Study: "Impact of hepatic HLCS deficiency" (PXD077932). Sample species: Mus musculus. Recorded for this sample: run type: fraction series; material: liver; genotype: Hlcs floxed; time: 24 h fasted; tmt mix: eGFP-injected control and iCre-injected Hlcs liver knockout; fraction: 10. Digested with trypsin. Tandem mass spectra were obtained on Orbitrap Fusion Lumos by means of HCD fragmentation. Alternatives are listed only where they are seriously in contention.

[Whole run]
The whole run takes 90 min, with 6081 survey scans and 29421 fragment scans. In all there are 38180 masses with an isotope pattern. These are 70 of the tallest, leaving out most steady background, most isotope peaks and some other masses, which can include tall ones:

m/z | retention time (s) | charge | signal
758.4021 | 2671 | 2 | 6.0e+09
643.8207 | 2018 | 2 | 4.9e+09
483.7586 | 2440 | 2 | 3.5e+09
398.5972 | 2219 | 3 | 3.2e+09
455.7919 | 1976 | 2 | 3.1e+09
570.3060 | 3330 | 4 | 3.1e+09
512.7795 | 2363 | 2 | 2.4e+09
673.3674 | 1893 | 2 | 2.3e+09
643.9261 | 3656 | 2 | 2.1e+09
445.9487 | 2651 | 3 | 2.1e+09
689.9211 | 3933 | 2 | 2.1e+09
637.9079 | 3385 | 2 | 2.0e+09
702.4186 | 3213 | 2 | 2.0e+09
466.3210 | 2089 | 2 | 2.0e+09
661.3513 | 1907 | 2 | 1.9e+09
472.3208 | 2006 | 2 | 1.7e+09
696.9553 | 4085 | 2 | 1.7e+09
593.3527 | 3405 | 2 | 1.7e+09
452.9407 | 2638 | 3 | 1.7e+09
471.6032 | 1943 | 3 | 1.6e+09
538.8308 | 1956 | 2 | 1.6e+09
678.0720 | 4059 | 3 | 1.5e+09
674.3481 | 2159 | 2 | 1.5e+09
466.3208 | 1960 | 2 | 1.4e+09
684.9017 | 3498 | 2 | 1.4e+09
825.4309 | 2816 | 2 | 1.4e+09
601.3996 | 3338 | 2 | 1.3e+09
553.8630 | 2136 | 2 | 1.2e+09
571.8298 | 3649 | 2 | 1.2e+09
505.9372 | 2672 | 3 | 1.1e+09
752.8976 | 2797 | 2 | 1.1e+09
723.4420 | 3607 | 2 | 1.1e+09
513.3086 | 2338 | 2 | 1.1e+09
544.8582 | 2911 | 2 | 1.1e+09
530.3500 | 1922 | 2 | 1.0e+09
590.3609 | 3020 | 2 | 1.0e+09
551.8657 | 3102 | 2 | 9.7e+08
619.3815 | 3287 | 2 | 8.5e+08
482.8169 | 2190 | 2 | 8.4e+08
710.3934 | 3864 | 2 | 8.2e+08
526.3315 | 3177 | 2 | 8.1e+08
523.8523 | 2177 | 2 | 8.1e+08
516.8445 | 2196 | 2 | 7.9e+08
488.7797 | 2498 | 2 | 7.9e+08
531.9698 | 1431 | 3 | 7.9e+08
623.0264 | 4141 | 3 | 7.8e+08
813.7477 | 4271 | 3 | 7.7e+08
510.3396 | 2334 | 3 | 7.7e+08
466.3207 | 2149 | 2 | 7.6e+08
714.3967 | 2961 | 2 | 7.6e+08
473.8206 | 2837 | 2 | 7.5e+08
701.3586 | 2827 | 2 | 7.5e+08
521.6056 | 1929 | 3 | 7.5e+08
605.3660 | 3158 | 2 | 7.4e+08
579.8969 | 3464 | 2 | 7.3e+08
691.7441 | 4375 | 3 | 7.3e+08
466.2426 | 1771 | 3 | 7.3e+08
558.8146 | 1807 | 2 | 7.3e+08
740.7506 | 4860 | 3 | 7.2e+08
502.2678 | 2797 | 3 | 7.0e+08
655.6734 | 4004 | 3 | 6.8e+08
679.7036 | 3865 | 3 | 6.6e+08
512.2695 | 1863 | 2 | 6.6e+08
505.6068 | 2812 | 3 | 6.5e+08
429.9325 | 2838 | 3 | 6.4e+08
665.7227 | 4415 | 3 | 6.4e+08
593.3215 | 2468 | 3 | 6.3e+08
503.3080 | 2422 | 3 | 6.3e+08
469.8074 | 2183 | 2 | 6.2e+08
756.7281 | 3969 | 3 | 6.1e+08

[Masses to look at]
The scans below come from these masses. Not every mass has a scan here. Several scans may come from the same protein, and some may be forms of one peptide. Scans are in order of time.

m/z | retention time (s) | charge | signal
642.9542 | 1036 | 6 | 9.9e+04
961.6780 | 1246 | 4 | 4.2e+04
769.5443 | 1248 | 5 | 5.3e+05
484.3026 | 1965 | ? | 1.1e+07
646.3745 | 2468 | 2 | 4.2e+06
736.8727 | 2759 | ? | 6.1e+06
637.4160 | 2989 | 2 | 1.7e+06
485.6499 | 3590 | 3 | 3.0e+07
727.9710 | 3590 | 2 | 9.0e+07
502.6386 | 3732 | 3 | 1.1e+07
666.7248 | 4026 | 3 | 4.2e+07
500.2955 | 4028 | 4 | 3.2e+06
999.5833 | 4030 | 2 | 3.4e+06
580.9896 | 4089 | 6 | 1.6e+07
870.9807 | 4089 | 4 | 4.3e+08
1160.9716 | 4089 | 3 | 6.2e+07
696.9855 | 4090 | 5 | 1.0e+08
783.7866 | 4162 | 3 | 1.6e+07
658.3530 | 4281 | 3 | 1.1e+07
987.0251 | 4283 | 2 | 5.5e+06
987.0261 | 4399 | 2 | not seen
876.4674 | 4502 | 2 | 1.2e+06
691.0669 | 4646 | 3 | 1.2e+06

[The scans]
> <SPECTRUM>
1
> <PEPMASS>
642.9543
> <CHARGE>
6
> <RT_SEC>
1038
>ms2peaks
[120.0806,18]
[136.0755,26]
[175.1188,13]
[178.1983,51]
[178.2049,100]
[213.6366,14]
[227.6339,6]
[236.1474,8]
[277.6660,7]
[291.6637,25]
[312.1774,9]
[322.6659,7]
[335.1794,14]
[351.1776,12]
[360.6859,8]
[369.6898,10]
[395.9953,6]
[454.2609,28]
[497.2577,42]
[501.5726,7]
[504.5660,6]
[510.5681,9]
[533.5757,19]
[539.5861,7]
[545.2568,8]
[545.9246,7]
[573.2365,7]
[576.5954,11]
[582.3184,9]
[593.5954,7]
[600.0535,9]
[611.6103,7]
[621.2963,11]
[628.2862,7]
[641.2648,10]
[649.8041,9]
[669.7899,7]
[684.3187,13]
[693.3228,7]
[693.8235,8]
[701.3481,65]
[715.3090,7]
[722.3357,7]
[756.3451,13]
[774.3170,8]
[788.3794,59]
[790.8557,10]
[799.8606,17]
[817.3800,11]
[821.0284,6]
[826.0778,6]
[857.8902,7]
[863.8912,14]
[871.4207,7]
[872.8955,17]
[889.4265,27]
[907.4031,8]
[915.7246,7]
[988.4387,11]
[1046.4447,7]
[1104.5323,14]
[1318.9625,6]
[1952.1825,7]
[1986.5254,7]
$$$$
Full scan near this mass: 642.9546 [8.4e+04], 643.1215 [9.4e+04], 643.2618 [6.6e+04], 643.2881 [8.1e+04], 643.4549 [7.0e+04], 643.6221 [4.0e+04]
Possible sequences:
#1 (tmt)-SHQSSYGQHGSGSSQSSGYGQHGSSSGQTSGFGQHR (confident, 99%)
From: Filaggrin-2 (FLG2, Q5D862, Homo sapiens), a common contaminant
Annotated peaks: y1+ +R at 175.1188; y2+ +H at 312.1774; y4+ +GQ at 497.2577; y5++ +F at 322.6659; y6+ +G at 701.3481; y6++ at 351.1776; y7+ +S at 788.3794; y8+ +T at 889.4265; y17++ at 857.8902; b2+ +(tmt)-SH at 454.2609; b2++ at 227.6339; b3+ +Q at 582.3184; b3++ at 291.6637; b4++ +S at 335.1794; b8+ at 1104.5323; b9++ +H at 621.2963; b10++ +G at 649.8041; b11++ +S at 693.3228; b13+++ +GS at 510.5681; b15++ +SQ at 872.8955; b18++ +SSG at 988.4387; b22+++ at 821.0284; y6-NH3+ at 684.3187; y8-H2O+ at 871.4207; y21-NH3++ at 1046.4447; b5-H2O++ at 369.6898; b13-H2O++ at 756.3451; b14-H2O++ at 799.8606; b15-H2O++ at 863.8912; b16-H2O++ at 907.4031; imm(F) at 120.0806; imm(Y) at 136.0755; b11++ iso1 at 693.8235

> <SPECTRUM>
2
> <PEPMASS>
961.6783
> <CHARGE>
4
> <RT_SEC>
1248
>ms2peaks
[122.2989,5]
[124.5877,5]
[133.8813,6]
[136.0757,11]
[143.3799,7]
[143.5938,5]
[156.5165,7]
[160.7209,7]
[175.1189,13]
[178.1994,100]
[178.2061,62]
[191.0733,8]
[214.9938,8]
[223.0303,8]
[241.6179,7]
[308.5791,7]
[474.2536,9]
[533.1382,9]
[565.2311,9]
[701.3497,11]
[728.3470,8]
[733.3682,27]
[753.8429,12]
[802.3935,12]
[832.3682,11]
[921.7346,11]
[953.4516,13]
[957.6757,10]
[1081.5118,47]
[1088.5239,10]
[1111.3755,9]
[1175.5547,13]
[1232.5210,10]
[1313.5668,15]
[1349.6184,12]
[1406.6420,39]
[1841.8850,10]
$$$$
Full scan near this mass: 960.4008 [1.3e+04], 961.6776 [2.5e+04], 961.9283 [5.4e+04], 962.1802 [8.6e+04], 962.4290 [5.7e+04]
Possible sequences:
#1 (tmt)-SSQSNYGQHGSGSSQSSGYGQHGSSSGQTTGFGQHR (probable, 90%)
From: Filaggrin-2 (FLG2, Q5D862, Homo sapiens), a common contaminant
Annotated peaks: y1+ +R at 175.1189; y6+ at 701.3497; y7+ +T at 802.3935; y10+ +GQT at 1088.5239; y11+ +S at 1175.5547; y13+ +SS at 1349.6184; y14+ +G at 1406.6420; y27++ at 1313.5668; y28+++ +H at 921.7346; b5+ at 733.3682; b7+ +YG at 953.4516; b8+ +Q at 1081.5118; b13++ at 753.8429; b23+++ at 832.3682; imm(Y) at 136.0757

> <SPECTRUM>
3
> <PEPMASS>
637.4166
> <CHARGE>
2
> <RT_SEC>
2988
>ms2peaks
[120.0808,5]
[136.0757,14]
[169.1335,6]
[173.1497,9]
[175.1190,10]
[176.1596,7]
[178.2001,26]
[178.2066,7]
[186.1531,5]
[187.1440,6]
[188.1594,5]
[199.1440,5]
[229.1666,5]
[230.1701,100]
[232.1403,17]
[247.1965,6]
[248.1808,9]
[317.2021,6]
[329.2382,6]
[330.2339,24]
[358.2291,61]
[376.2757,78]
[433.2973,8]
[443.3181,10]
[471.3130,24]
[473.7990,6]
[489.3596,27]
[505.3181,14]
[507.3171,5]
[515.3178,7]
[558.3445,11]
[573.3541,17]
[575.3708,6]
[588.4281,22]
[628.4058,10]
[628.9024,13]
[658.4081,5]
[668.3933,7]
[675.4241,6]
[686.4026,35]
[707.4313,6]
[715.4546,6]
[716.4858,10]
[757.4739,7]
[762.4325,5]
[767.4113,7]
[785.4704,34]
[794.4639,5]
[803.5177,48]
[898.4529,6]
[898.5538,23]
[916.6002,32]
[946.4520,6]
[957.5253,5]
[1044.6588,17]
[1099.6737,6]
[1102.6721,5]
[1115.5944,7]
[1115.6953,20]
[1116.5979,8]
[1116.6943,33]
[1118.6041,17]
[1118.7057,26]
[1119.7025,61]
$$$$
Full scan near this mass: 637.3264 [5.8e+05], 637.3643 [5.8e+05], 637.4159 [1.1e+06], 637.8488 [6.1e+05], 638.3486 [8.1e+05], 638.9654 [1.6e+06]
Possible sequences:
#1 (tmt)-QISQVLK(tmt) (confident, 99%)
From: Rho GTPase-activating protein 35 (Arhgap35, Q91YM2)
Annotated peaks: y1+ +K(tmt) at 376.2757; y2+ +L at 489.3596; y3+ +V at 588.4281; y4+ +Q at 716.4858; y5+ +S at 803.5177; y6+ +I at 916.6002; b1+ +(tmt)-Q at 358.2291; b2+ +I at 471.3130; b3+ +S at 558.3445; b4+ +Q at 686.4026; b5+ +V at 785.4704; b6+ +L at 898.5538; b4-H2O+ at 668.3933; a1+ at 330.2339; a2+ at 443.3181; a4+ at 658.4081; a5+ at 757.4739; precursor-H2O++ at 628.4058; precursor-NH3++ at 628.9024; whole tag at 230.1701

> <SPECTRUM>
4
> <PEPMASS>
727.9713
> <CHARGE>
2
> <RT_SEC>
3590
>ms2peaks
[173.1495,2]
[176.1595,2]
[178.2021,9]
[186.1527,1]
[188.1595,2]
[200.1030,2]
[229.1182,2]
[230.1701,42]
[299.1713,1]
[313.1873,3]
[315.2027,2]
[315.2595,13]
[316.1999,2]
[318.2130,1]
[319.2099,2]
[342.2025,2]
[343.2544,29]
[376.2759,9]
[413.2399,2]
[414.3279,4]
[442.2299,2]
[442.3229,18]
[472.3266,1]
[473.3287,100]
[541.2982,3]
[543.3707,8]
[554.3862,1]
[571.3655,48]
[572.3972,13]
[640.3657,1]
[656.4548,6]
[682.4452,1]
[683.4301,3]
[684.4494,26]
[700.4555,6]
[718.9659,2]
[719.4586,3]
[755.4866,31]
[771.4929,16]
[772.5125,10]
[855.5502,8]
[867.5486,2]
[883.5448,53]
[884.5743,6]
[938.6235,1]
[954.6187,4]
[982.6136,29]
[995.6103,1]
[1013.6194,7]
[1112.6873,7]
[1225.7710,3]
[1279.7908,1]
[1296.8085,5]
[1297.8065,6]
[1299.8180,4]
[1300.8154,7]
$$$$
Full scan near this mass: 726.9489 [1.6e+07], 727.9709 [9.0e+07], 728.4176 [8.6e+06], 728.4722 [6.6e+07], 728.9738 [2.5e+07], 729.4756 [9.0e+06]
Possible sequences:
#1 (tmt)-LVEIAQVPK(tmt) (confident, 99%)
From: UTP--glucose-1-phosphate uridylyltransferase (Ugp2, Q91ZJ5)
Annotated peaks: y1+ +K(tmt) at 376.2759; y2+ +P at 473.3287; y3+ +V at 572.3972; y4+ +Q at 700.4555; y5+ +A at 771.4929; y6+ +I at 884.5743; y7+ +E at 1013.6194; y8+ +V at 1112.6873; b1+ +(tmt)-L at 343.2544; b2+ +V at 442.3229; b3+ +E at 571.3655; b4+ +I at 684.4494; b5+ +A at 755.4866; b6+ +Q at 883.5448; b7+ +V at 982.6136; y3-H2O+ at 554.3862; y4-H2O+ at 682.4452; y4-NH3+ at 683.4301; y6-NH3+ at 867.5486; y7-H2O+ at 995.6103; a1+ at 315.2595; a2+ at 414.3279; a3+ at 543.3707; a4+ at 656.4548; a6+ at 855.5502; a7+ at 954.6187; precursor-H2O++ at 718.9659; precursor-NH3++ at 719.4586; int AQ at 200.1030; int VE at 229.1182; int AQV at 299.1713; int IAQ at 313.1873; int VEI at 342.2025; int VEIA at 413.2399; int EIAQ at 442.2299; whole tag at 230.1701

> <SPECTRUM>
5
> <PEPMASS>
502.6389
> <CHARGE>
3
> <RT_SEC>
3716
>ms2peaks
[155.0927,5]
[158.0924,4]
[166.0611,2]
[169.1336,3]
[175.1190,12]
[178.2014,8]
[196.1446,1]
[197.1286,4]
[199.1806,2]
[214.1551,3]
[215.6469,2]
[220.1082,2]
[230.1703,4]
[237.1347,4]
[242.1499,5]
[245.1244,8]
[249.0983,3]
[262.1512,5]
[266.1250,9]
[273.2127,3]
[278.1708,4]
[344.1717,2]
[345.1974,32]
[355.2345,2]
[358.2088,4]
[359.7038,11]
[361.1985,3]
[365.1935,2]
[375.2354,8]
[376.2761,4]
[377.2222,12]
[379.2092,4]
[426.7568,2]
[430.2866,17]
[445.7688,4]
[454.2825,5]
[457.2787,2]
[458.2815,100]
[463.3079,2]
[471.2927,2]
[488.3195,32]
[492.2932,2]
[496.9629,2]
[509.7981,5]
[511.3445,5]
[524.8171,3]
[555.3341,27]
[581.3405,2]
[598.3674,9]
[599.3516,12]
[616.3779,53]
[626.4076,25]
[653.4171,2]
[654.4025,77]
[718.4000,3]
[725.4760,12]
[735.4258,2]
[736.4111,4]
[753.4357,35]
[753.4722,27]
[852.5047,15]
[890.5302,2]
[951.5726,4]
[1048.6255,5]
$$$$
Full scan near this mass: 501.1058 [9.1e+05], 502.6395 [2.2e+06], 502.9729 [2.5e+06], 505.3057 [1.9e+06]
Possible sequences:
#1 (tmt)-DIPVVHQLLSR (confident, 99%)
From: Glycylpeptide N-tetradecanoyltransferase 1 (Nmt1, O70310)
Annotated peaks: y1+ +R at 175.1190; y2+ +S at 262.1512; y3+ +L at 375.2354; y4+ +L at 488.3195; y5+ +Q at 616.3779; y6+ +H at 753.4357; y6++ at 377.2222; y7+ +V at 852.5047; y7++ at 426.7568; y8+ +V at 951.5726; y9+ +P at 1048.6255; y9++ at 524.8171; b1+ +(tmt)-D at 345.1974; b2+ +I at 458.2815; b3+ +P at 555.3341; b4+ +V at 654.4025; b5+ +V at 753.4722; b6+ +H at 890.5302; b6++ at 445.7688; b7++ +Q at 509.7981; y1-NH3+ at 158.0924; y2-NH3+ at 245.1244; y3-NH3+ at 358.2088; y4-NH3+ at 471.2927; y5-H2O+ at 598.3674; y5-NH3+ at 599.3516; y6-H2O+ at 735.4258; y6-NH3+ at 736.4111; a2+ at 430.2866; a4+ at 626.4076; a5+ at 725.4760; precursor-NH3+++ at 496.9629; int PV-CO at 169.1336; int PV at 197.1286; int QL-CO at 214.1551; int VH at 237.1347; int QL at 242.1499; int HQ at 266.1250; int QLL at 355.2345; int VHQ at 365.1935; int HQL at 379.2092; int HQLL at 492.2932; whole tag at 230.1703

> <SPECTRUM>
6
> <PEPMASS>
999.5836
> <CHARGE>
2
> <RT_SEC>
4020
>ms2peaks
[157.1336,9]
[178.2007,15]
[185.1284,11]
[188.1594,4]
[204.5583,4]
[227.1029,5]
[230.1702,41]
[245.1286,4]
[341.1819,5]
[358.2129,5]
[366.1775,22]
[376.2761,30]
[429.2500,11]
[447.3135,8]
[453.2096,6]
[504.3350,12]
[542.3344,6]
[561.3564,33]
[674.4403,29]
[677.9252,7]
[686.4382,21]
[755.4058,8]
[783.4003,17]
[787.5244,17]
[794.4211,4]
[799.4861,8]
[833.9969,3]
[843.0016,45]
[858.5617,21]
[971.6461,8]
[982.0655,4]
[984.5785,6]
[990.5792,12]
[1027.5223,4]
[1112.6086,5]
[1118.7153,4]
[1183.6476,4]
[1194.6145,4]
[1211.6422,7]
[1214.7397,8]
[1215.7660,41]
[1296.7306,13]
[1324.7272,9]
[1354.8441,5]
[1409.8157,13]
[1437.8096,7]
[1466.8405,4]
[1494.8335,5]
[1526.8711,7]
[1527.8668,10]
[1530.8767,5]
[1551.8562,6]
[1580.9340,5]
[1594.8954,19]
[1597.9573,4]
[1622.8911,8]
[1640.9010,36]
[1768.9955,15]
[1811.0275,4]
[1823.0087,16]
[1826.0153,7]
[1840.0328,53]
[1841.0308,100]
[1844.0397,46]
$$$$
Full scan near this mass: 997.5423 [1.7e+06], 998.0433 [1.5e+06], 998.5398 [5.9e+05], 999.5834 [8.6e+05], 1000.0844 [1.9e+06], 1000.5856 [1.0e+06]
Possible sequences:
#1 ALESPERPFLAILGGAK(tmt) (confident, 99%)
From: Phosphoglycerate kinase 1 (Pgk1, P09411)
Annotated peaks: y1+ +K(tmt) at 376.2761; y2+ +A at 447.3135; y3+ +G at 504.3350; y4+ +G at 561.3564; y5+ +L at 674.4403; y6+ +I at 787.5244; y7+ +A at 858.5617; y8+ +L at 971.6461; y9+ +F at 1118.7153; y10+ +P at 1215.7660; y11++ +R at 686.4382; y13+ +PE at 1597.9573; y13++ at 799.4861; y14++ +S at 843.0016; b2+ +AL at 185.1284; b7+ at 783.4003; b9+ +PF at 1027.5223; b11+ +LA at 1211.6422; b12+ +I at 1324.7272; b13+ +L at 1437.8096; b14+ +G at 1494.8335; b15+ +G at 1551.8562; b16+ +A at 1622.8911; y11-NH3+ at 1354.8441; y11-NH3++ at 677.9252; y13-NH3+ at 1580.9340; y14-H2O++ at 833.9969; b11-NH3+ at 1194.6145; a2+ at 157.1336; a7+ at 755.4058; a11+ at 1183.6476; a12+ at 1296.7306; a13+ at 1409.8157; a14+ at 1466.8405; a16+ at 1594.8954; precursor-H2O++ at 990.5792; int PE at 227.1029; int PF at 245.1286; int PFL at 358.2129; int PFLA at 429.2500; int PFLAI at 542.3344; whole tag at 230.1702

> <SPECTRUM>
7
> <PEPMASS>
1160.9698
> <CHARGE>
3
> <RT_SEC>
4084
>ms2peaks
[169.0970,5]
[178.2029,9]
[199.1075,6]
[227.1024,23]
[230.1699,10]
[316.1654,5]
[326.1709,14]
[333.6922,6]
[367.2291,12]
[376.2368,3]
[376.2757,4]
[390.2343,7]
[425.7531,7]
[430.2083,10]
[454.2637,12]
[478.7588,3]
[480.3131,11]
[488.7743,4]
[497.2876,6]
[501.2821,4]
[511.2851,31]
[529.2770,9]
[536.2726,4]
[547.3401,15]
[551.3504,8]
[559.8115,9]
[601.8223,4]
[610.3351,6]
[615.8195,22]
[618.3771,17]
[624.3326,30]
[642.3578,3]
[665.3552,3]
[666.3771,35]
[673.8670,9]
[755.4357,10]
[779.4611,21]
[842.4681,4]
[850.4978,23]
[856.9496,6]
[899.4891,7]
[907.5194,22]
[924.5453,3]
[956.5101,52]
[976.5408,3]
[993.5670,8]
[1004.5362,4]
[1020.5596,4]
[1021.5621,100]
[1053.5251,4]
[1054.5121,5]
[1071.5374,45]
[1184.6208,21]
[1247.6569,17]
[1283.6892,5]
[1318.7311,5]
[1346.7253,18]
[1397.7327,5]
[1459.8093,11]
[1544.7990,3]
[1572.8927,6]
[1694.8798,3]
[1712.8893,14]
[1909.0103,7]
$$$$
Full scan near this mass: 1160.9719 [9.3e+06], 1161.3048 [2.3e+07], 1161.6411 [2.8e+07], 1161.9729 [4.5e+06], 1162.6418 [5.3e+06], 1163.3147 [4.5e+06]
Possible sequences:
#1 (tmt)-HIADLAGNPEVILPVPAFNVIN(deam)GGSHAGNK(tmt) (confident, 99%)
From: Alpha-enolase (Eno1, P17182)
Annotated peaks: y1+ +K(tmt) at 376.2757; y3+ +GN at 547.3401; y4+ +A at 618.3771; y5+ +H at 755.4357; y6+ +S at 842.4681; y7+ +G at 899.4891; y8+ +G at 956.5101; y8++ at 478.7588; y9+ +N(deam) at 1071.5374; y9++ at 536.2726; y10+ +I at 1184.6208; y11+ +V at 1283.6892; y12+ +N at 1397.7327; y13+ +F at 1544.7990; y15+ +PA at 1712.8893; y15++ at 856.9496; y17+ +PV at 1909.0103; b1+ +(tmt)-H at 367.2291; b2+ +I at 480.3131; b3+ +A at 551.3504; b4+ +D at 666.3771; b4++ at 333.6922; b5+ +L at 779.4611; b5++ at 390.2343; b6+ +A at 850.4978; b6++ at 425.7531; b7+ +G at 907.5194; b7++ at 454.2637; b8+ +N at 1021.5621; b8++ at 511.2851; b9++ +P at 559.8115; b10+ +E at 1247.6569; b10++ at 624.3326; b11+ +V at 1346.7253; b11++ at 673.8670; b12+ +I at 1459.8093; b13+ +L at 1572.8927; y9-H2O+ at 1053.5251; y9-NH3+ at 1054.5121; y15-H2O+ at 1694.8798; b8-NH3+ at 1004.5362; b10-NH3++ at 615.8195; b11-NH3++ at 665.3552; a8+ at 993.5670; a11+ at 1318.7311; int PA at 169.0970; int PE-CO at 199.1075; int PE at 227.1024; int PAF at 316.1654; int PEV at 326.1709; int PAFN at 430.2083; int PAFNV at 529.2770; int PAFNVI at 642.3578; whole tag at 230.1699

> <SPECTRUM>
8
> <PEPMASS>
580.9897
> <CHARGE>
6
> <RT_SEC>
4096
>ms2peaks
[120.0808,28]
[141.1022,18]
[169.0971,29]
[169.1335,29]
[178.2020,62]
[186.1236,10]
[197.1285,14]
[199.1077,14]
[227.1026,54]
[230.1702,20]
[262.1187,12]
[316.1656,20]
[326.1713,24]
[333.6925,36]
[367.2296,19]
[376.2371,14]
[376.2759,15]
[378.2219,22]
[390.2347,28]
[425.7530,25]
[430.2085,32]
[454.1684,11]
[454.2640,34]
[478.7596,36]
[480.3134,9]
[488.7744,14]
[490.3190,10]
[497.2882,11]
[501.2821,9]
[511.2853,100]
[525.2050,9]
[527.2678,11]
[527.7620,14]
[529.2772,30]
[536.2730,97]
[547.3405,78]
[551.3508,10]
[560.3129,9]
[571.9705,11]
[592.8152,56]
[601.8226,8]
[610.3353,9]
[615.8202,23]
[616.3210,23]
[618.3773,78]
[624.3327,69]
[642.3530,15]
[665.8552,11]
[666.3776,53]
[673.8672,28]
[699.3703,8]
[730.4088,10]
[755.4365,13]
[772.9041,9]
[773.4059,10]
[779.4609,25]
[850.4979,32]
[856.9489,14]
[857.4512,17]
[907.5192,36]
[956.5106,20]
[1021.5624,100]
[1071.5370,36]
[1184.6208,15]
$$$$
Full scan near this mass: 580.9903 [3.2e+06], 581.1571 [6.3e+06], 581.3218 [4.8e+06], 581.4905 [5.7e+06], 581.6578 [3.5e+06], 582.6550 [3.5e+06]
Same neutral mass as scan 7, at another charge and at about the same time. The peaks in common include that scan's y4+, y5+, y8+, y8++, y9+, y9++, y10+ and y15++.
Possible sequences:
#1 (tmt)-HIADLAGNPEVILPVPAFNVIN(deam)GGSHAGNK(tmt) (confident, 99%)
From: Alpha-enolase (Eno1, P17182)
Annotated peaks: y1+ +K(tmt) at 376.2759; y2+ +N at 490.3190; y3+ +G at 547.3405; y4+ +A at 618.3773; y5+ +H at 755.4365; y5++ at 378.2219; y8+ +GGS at 956.5106; y8++ at 478.7596; y9+ +N(deam) at 1071.5370; y9++ at 536.2730; y10+ +I at 1184.6208; y10++ at 592.8152; y11++ +V at 642.3530; y12++ +N at 699.3703; y13++ +F at 772.9041; y15++ +PA at 856.9489; b1+ +(tmt)-H at 367.2296; b2+ +I at 480.3134; b3+ +A at 551.3508; b4+ +D at 666.3776; b4++ at 333.6925; b5+ +L at 779.4609; b5++ at 390.2347; b6+ +A at 850.4979; b6++ at 425.7530; b7+ +G at 907.5192; b7++ at 454.2640; b8+ +N at 1021.5624; b8++ at 511.2853; b10++ +PE at 624.3327; b11++ +V at 673.8672; b12++ +I at 730.4088; y9-H2O++ at 527.2678; y9-NH3++ at 527.7620; b10-NH3++ at 615.8202; int PA-CO at 141.1022; int PA at 169.0971; int PV-CO at 169.1335; int PV at 197.1285; int PE-CO at 199.1077; int PE at 227.1026; int FN at 262.1187; int PAF at 316.1656; int PEV at 326.1713; int PAFN at 430.2085; int PAFNV at 529.2772; imm(F) at 120.0808; whole tag at 230.1702; b10-NH3++ iso1 at 616.3210; y13++ iso1 at 773.4059; y15++ iso1 at 857.4512

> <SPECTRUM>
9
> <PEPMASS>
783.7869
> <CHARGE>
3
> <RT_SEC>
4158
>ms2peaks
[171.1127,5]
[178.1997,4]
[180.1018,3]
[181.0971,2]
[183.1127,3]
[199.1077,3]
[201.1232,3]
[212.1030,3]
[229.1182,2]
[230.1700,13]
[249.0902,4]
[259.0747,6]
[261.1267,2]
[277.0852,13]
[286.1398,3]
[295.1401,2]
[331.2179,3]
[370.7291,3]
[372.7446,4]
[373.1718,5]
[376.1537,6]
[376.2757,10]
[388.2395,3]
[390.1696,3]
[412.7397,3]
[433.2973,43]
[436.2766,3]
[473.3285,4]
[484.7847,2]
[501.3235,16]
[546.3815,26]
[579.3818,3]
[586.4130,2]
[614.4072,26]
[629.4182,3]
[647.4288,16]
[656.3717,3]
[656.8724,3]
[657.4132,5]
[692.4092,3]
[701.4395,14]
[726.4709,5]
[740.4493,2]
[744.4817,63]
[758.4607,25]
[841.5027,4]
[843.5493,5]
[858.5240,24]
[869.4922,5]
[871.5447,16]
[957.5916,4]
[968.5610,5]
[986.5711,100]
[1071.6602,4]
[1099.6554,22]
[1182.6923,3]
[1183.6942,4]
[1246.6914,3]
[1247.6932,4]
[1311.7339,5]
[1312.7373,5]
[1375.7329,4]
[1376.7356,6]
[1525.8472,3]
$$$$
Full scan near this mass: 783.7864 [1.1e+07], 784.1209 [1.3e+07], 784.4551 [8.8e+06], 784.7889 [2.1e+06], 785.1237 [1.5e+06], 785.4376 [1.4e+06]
Possible sequences:
#1 (tmt)-FM(ox)GK(tmt)GVSQAVEHINK(tmt) isolated at M+1 (possible, 40%)
From: Alpha-enolase (Eno1, P17182), if the peptide is right
Annotated peaks: y1+ +K(tmt) at 376.2757; y4+ +HIN at 740.4493; y4++ at 370.7291; y5+ +E at 869.4922; y6+ +V at 968.5610; y6++ at 484.7847

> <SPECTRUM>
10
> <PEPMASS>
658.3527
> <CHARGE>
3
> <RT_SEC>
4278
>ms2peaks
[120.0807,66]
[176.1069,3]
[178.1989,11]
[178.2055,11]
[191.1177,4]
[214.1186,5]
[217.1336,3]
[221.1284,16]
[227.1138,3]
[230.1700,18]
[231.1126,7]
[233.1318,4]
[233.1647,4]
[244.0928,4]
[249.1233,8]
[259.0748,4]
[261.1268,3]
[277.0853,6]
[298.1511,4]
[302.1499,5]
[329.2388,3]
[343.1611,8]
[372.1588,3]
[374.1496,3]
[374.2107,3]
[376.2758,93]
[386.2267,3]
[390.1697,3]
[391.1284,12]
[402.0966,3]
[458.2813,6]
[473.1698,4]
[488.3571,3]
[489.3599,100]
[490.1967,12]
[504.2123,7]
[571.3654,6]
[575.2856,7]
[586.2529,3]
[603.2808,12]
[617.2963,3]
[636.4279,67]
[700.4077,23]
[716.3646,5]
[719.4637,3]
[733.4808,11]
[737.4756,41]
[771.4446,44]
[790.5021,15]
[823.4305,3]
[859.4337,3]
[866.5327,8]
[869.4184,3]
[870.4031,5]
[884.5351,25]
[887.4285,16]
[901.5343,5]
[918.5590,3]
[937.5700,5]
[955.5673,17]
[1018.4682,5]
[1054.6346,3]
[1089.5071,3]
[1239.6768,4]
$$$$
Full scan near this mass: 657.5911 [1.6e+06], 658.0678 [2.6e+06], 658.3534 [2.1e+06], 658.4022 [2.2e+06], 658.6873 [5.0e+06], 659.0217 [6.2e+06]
Possible sequences:
#1 VNEM(ox)IIGGGMAFTFLK(tmt) (confident, 99%)
From: Phosphoglycerate kinase 1 (Pgk1, P09411)
Annotated peaks: y1+ +K(tmt) at 376.2758; y2+ +L at 489.3599; y3+ +F at 636.4279; y4+ +T at 737.4756; b2+ +VN at 214.1186; b3+ +E at 343.1611; b4+ +M(ox) at 490.1967; b5+ +I at 603.2808; b6+ +I at 716.3646; b9+ +GGG at 887.4285; b10+ +M at 1018.4682; b11+ +A at 1089.5071; y4-H2O+ at 719.4637; y5-H2O+ at 866.5327; y6-H2O+ at 937.5700; y10-H2O+ at 1239.6768; b4-NH3+ at 473.1698; b5-NH3+ at 586.2529; b9-CH4SO+ at 823.4305; b9-H2O+ at 869.4184; b9-NH3+ at 870.4031; a5+ at 575.2856; a9+ at 859.4337; int FT-CO at 221.1284; int FT-H2O at 231.1126; int M(ox)I-CO at 233.1318; int NE at 244.0928; int FT at 249.1233; int EM(ox)-H2O at 259.0748; int M(ox)I at 261.1268; int EM(ox) at 277.0853; int EM(ox)I-H2O at 372.1588; int M(ox)II at 374.2107; int EM(ox)I at 390.1697; int NEM(ox) at 391.1284; int NEM(ox)I at 504.2123; imm(F) at 120.0807; whole tag at 230.1700

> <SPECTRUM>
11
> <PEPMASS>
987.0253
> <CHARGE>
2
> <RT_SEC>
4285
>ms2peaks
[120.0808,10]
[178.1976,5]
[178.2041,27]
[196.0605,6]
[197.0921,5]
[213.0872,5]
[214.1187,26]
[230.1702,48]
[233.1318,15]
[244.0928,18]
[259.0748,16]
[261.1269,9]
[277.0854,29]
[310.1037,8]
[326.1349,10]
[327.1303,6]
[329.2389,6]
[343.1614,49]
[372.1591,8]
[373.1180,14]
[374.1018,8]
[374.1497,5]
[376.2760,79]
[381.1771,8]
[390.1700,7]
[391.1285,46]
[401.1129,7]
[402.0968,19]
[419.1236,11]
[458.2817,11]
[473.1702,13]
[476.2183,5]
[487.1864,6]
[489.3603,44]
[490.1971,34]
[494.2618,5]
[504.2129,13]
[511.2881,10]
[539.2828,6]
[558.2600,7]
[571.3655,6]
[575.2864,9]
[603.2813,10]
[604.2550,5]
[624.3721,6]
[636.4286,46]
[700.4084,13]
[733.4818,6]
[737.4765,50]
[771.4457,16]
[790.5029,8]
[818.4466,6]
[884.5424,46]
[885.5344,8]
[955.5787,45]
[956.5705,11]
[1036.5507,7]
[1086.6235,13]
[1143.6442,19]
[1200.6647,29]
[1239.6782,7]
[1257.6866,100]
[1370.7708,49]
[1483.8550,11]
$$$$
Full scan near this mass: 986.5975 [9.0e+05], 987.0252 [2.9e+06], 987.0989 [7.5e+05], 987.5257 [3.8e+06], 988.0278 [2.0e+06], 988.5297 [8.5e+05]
The same neutral mass as scan 10, at another charge and at about the same time. Recurring here: that scan's b2+, b3+, b4+, b5+, y1+, y2+, y3+ and y4+.
Possible sequences:
#1 VNEM(ox)IIGGGMAFTFLK(tmt) (confident, 99%)
From: Phosphoglycerate kinase 1 (Pgk1, P09411)
Annotated peaks: y1+ +K(tmt) at 376.2760; y2+ +L at 489.3603; y3+ +F at 636.4286; y4+ +T at 737.4765; y5+ +F at 884.5424; y6+ +A at 955.5787; y7+ +M at 1086.6235; y8+ +G at 1143.6442; y9+ +G at 1200.6647; y10+ +G at 1257.6866; y11+ +I at 1370.7708; y12+ +I at 1483.8550; b2+ +VN at 214.1187; b3+ +E at 343.1614; b4+ +M(ox) at 490.1971; b5+ +I at 603.2813; y10-H2O+ at 1239.6782; b2-NH3+ at 197.0921; b3-NH3+ at 326.1349; b4-NH3+ at 473.1702; b5-CH4SO+ at 539.2828; a5+ at 575.2864; int M(ox)I-CO at 233.1318; int NE at 244.0928; int EM(ox)-H2O at 259.0748; int M(ox)I at 261.1269; int EM(ox) at 277.0854; int EM(ox)I-H2O at 372.1591; int NEM(ox)-H2O at 373.1180; int EM(ox)I at 390.1700; int NEM(ox) at 391.1285; int NEM(ox)I at 504.2129; imm(F) at 120.0808; whole tag at 230.1702

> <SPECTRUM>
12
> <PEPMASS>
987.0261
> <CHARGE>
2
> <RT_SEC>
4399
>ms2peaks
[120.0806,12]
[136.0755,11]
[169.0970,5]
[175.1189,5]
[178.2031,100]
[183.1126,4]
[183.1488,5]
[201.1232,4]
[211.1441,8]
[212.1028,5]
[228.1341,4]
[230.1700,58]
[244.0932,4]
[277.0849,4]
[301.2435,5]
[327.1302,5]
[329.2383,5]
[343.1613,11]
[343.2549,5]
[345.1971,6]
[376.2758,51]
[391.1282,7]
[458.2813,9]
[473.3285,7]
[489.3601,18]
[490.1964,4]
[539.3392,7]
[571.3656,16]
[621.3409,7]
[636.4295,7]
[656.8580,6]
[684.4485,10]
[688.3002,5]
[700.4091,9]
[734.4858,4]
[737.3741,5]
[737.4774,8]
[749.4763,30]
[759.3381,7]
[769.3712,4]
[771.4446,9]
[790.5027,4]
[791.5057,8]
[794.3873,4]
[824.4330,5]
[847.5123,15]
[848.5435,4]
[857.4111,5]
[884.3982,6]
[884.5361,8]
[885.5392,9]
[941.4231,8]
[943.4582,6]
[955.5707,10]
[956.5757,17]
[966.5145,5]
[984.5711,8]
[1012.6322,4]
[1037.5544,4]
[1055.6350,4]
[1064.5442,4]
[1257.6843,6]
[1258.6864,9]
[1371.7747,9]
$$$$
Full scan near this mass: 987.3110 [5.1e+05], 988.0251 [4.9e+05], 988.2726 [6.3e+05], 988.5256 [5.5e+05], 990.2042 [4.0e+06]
Same neutral mass as scan 10, in a different charge state, but 2 min later. Shared peaks include that scan's b3+, b4+, y1+, y2+, y3+ and y4+.
Possible sequences:
#1 VNEM(ox)IIGGGMAFTFLK(tmt) (confident, 99%)
From: Phosphoglycerate kinase 1 (Pgk1, P09411)
Annotated peaks: y1+ +K(tmt) at 376.2758; y2+ +L at 489.3601; y3+ +F at 636.4295; y4+ +T at 737.4774; y5+ +F at 884.5361; y6+ +A at 955.5707; y10+ at 1257.6843; b3+ +VNE at 343.1613; b4+ +M(ox) at 490.1964; int IGG at 228.1341; int NEM(ox) at 391.1282; imm(F) at 120.0806; whole tag at 230.1700; y5+ iso1 at 885.5392

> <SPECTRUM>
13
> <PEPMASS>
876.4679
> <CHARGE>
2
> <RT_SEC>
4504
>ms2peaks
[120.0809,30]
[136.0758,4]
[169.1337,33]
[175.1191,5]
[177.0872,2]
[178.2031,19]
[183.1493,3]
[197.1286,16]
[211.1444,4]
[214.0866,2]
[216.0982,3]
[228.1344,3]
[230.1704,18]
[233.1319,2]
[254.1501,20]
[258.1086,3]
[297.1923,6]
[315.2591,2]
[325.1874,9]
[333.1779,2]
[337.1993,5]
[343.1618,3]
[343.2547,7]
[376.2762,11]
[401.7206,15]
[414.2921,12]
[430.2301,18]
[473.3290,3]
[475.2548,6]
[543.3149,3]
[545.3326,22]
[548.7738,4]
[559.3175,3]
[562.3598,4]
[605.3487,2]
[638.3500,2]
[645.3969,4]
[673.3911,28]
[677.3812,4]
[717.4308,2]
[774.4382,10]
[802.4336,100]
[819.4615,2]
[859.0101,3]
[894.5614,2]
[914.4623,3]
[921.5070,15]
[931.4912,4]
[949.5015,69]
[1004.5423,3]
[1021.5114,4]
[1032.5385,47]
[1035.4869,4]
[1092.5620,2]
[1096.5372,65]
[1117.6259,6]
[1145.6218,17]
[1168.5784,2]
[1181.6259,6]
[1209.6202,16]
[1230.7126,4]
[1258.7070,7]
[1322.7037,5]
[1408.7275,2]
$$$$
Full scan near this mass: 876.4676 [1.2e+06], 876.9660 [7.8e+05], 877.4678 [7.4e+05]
Possible sequences:
#1 (tmt)-LAMQEFM(ox)ILPVGAS (confident, 99%)
From: Alpha-enolase (Eno1, P17182) (or a close relative)
Annotated peaks: y2+ +AS at 177.0872; y4+ +VG at 333.1779; y5+ +P at 430.2301; y6+ +L at 543.3149; b1+ +(tmt)-L at 343.2547; b2+ +A at 414.2921; b3+ +M at 545.3326; b4+ +Q at 673.3911; b5+ +E at 802.4336; b6+ +F at 949.5015; b7+ +M(ox) at 1096.5372; b8+ +I at 1209.6202; b9+ +L at 1322.7037; y3-H2O+ at 216.0982; b6-H2O+ at 931.4912; b7-CH4SO+ at 1032.5385; b8-CH4SO+ at 1145.6218; b9-CH4SO+ at 1258.7070; a1+ at 315.2591; a4+ at 645.3969; a5+ at 774.4382; a6+ at 921.5070; a8+ at 1181.6259; int PV-CO at 169.1337; int LP-CO at 183.1493; int PV at 197.1286; int LP at 211.1444; int VGA at 228.1344; int PVG at 254.1501; int QE at 258.1086; int PVGA at 325.1874; imm(F) at 120.0809; whole tag at 230.1704

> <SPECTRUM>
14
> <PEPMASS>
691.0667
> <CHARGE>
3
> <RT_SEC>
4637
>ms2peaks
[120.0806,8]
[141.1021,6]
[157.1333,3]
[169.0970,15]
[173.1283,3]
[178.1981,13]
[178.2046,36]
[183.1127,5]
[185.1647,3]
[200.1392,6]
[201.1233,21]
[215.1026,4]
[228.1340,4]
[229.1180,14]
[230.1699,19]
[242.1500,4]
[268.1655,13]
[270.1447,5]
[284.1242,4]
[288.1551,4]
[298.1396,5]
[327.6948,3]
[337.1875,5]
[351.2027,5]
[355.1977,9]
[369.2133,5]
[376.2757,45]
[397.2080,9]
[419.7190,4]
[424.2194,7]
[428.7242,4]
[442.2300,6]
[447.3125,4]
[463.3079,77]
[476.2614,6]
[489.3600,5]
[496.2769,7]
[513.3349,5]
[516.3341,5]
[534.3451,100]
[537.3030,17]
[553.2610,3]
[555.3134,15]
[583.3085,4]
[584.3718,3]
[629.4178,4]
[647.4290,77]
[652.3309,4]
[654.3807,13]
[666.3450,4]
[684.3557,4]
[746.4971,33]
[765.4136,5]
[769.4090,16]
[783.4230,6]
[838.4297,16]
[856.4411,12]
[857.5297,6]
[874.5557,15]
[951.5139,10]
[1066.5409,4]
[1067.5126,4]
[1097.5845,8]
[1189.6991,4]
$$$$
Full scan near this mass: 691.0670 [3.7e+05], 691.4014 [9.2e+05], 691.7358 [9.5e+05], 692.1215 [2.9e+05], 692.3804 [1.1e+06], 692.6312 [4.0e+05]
Possible sequences: none found

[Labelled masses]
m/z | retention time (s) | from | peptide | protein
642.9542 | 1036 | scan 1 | (tmt)-SHQSSYGQHGSGSSQSSGYGQHGSSSGQTSGFGQHR | FLG2 of Homo sapiens, a contaminant
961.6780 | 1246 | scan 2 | (tmt)-SSQSNYGQHGSGSSQSSGYGQHGSSSGQTTGFGQHR | FLG2 of Homo sapiens, a contaminant
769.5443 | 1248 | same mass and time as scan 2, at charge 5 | (tmt)-SSQSNYGQHGSGSSQSSGYGQHGSSSGQTTGFGQHR | FLG2 of Homo sapiens, a contaminant
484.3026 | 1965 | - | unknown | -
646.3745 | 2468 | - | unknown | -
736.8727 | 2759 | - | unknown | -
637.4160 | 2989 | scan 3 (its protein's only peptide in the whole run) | (tmt)-QISQVLK(tmt) | Arhgap35 (rests on one peptide)
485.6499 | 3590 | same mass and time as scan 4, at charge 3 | (tmt)-LVEIAQVPK(tmt) | Ugp2
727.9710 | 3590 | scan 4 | (tmt)-LVEIAQVPK(tmt) | Ugp2
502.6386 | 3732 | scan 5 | (tmt)-DIPVVHQLLSR | Nmt1
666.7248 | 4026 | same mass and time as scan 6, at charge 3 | ALESPERPFLAILGGAK(tmt) | Pgk1
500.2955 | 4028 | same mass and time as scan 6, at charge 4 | ALESPERPFLAILGGAK(tmt) | Pgk1
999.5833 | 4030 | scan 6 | ALESPERPFLAILGGAK(tmt) | Pgk1
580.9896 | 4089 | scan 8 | (tmt)-HIADLAGNPEVILPVPAFNVIN(deam)GGSHAGNK(tmt) | Eno1
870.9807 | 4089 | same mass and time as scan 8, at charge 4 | (tmt)-HIADLAGNPEVILPVPAFNVIN(deam)GGSHAGNK(tmt) | Eno1
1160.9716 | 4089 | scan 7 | (tmt)-HIADLAGNPEVILPVPAFNVIN(deam)GGSHAGNK(tmt) | Eno1
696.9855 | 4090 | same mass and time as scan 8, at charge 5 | (tmt)-HIADLAGNPEVILPVPAFNVIN(deam)GGSHAGNK(tmt) | Eno1
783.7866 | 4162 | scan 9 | (tmt)-FM(ox)GK(tmt)GVSQAVEHINK(tmt) isolated at M+1 (only a guess) | Eno1, if the peptide is right
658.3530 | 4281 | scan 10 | VNEM(ox)IIGGGMAFTFLK(tmt) | Pgk1
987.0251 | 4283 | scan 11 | VNEM(ox)IIGGGMAFTFLK(tmt) | Pgk1
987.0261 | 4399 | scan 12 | VNEM(ox)IIGGGMAFTFLK(tmt) | Pgk1
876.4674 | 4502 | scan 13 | (tmt)-LAMQEFM(ox)ILPVGAS | Eno1 (or a close relative)
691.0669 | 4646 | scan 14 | unknown | -

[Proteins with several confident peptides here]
- Scans 1 and 2: 2 peptides of Filaggrin-2 (FLG2, Q5D862, Homo sapiens), a common contaminant. These scans cover residues 840-875 and 994-1029 of its 2391 residues.
- Scans 6, 10, 11 and 12: 2 peptides of Phosphoglycerate kinase 1 (Pgk1, P09411). These scans cover residues 200-216 and 231-246 of its 417 residues.
- Scans 7, 8 and 13: 2 peptides of Alpha-enolase (Eno1, P17182). These scans cover residues 133-176 of its 434 residues. 1 of the peptides could also come from a close relative. Scan 9 may belong here too.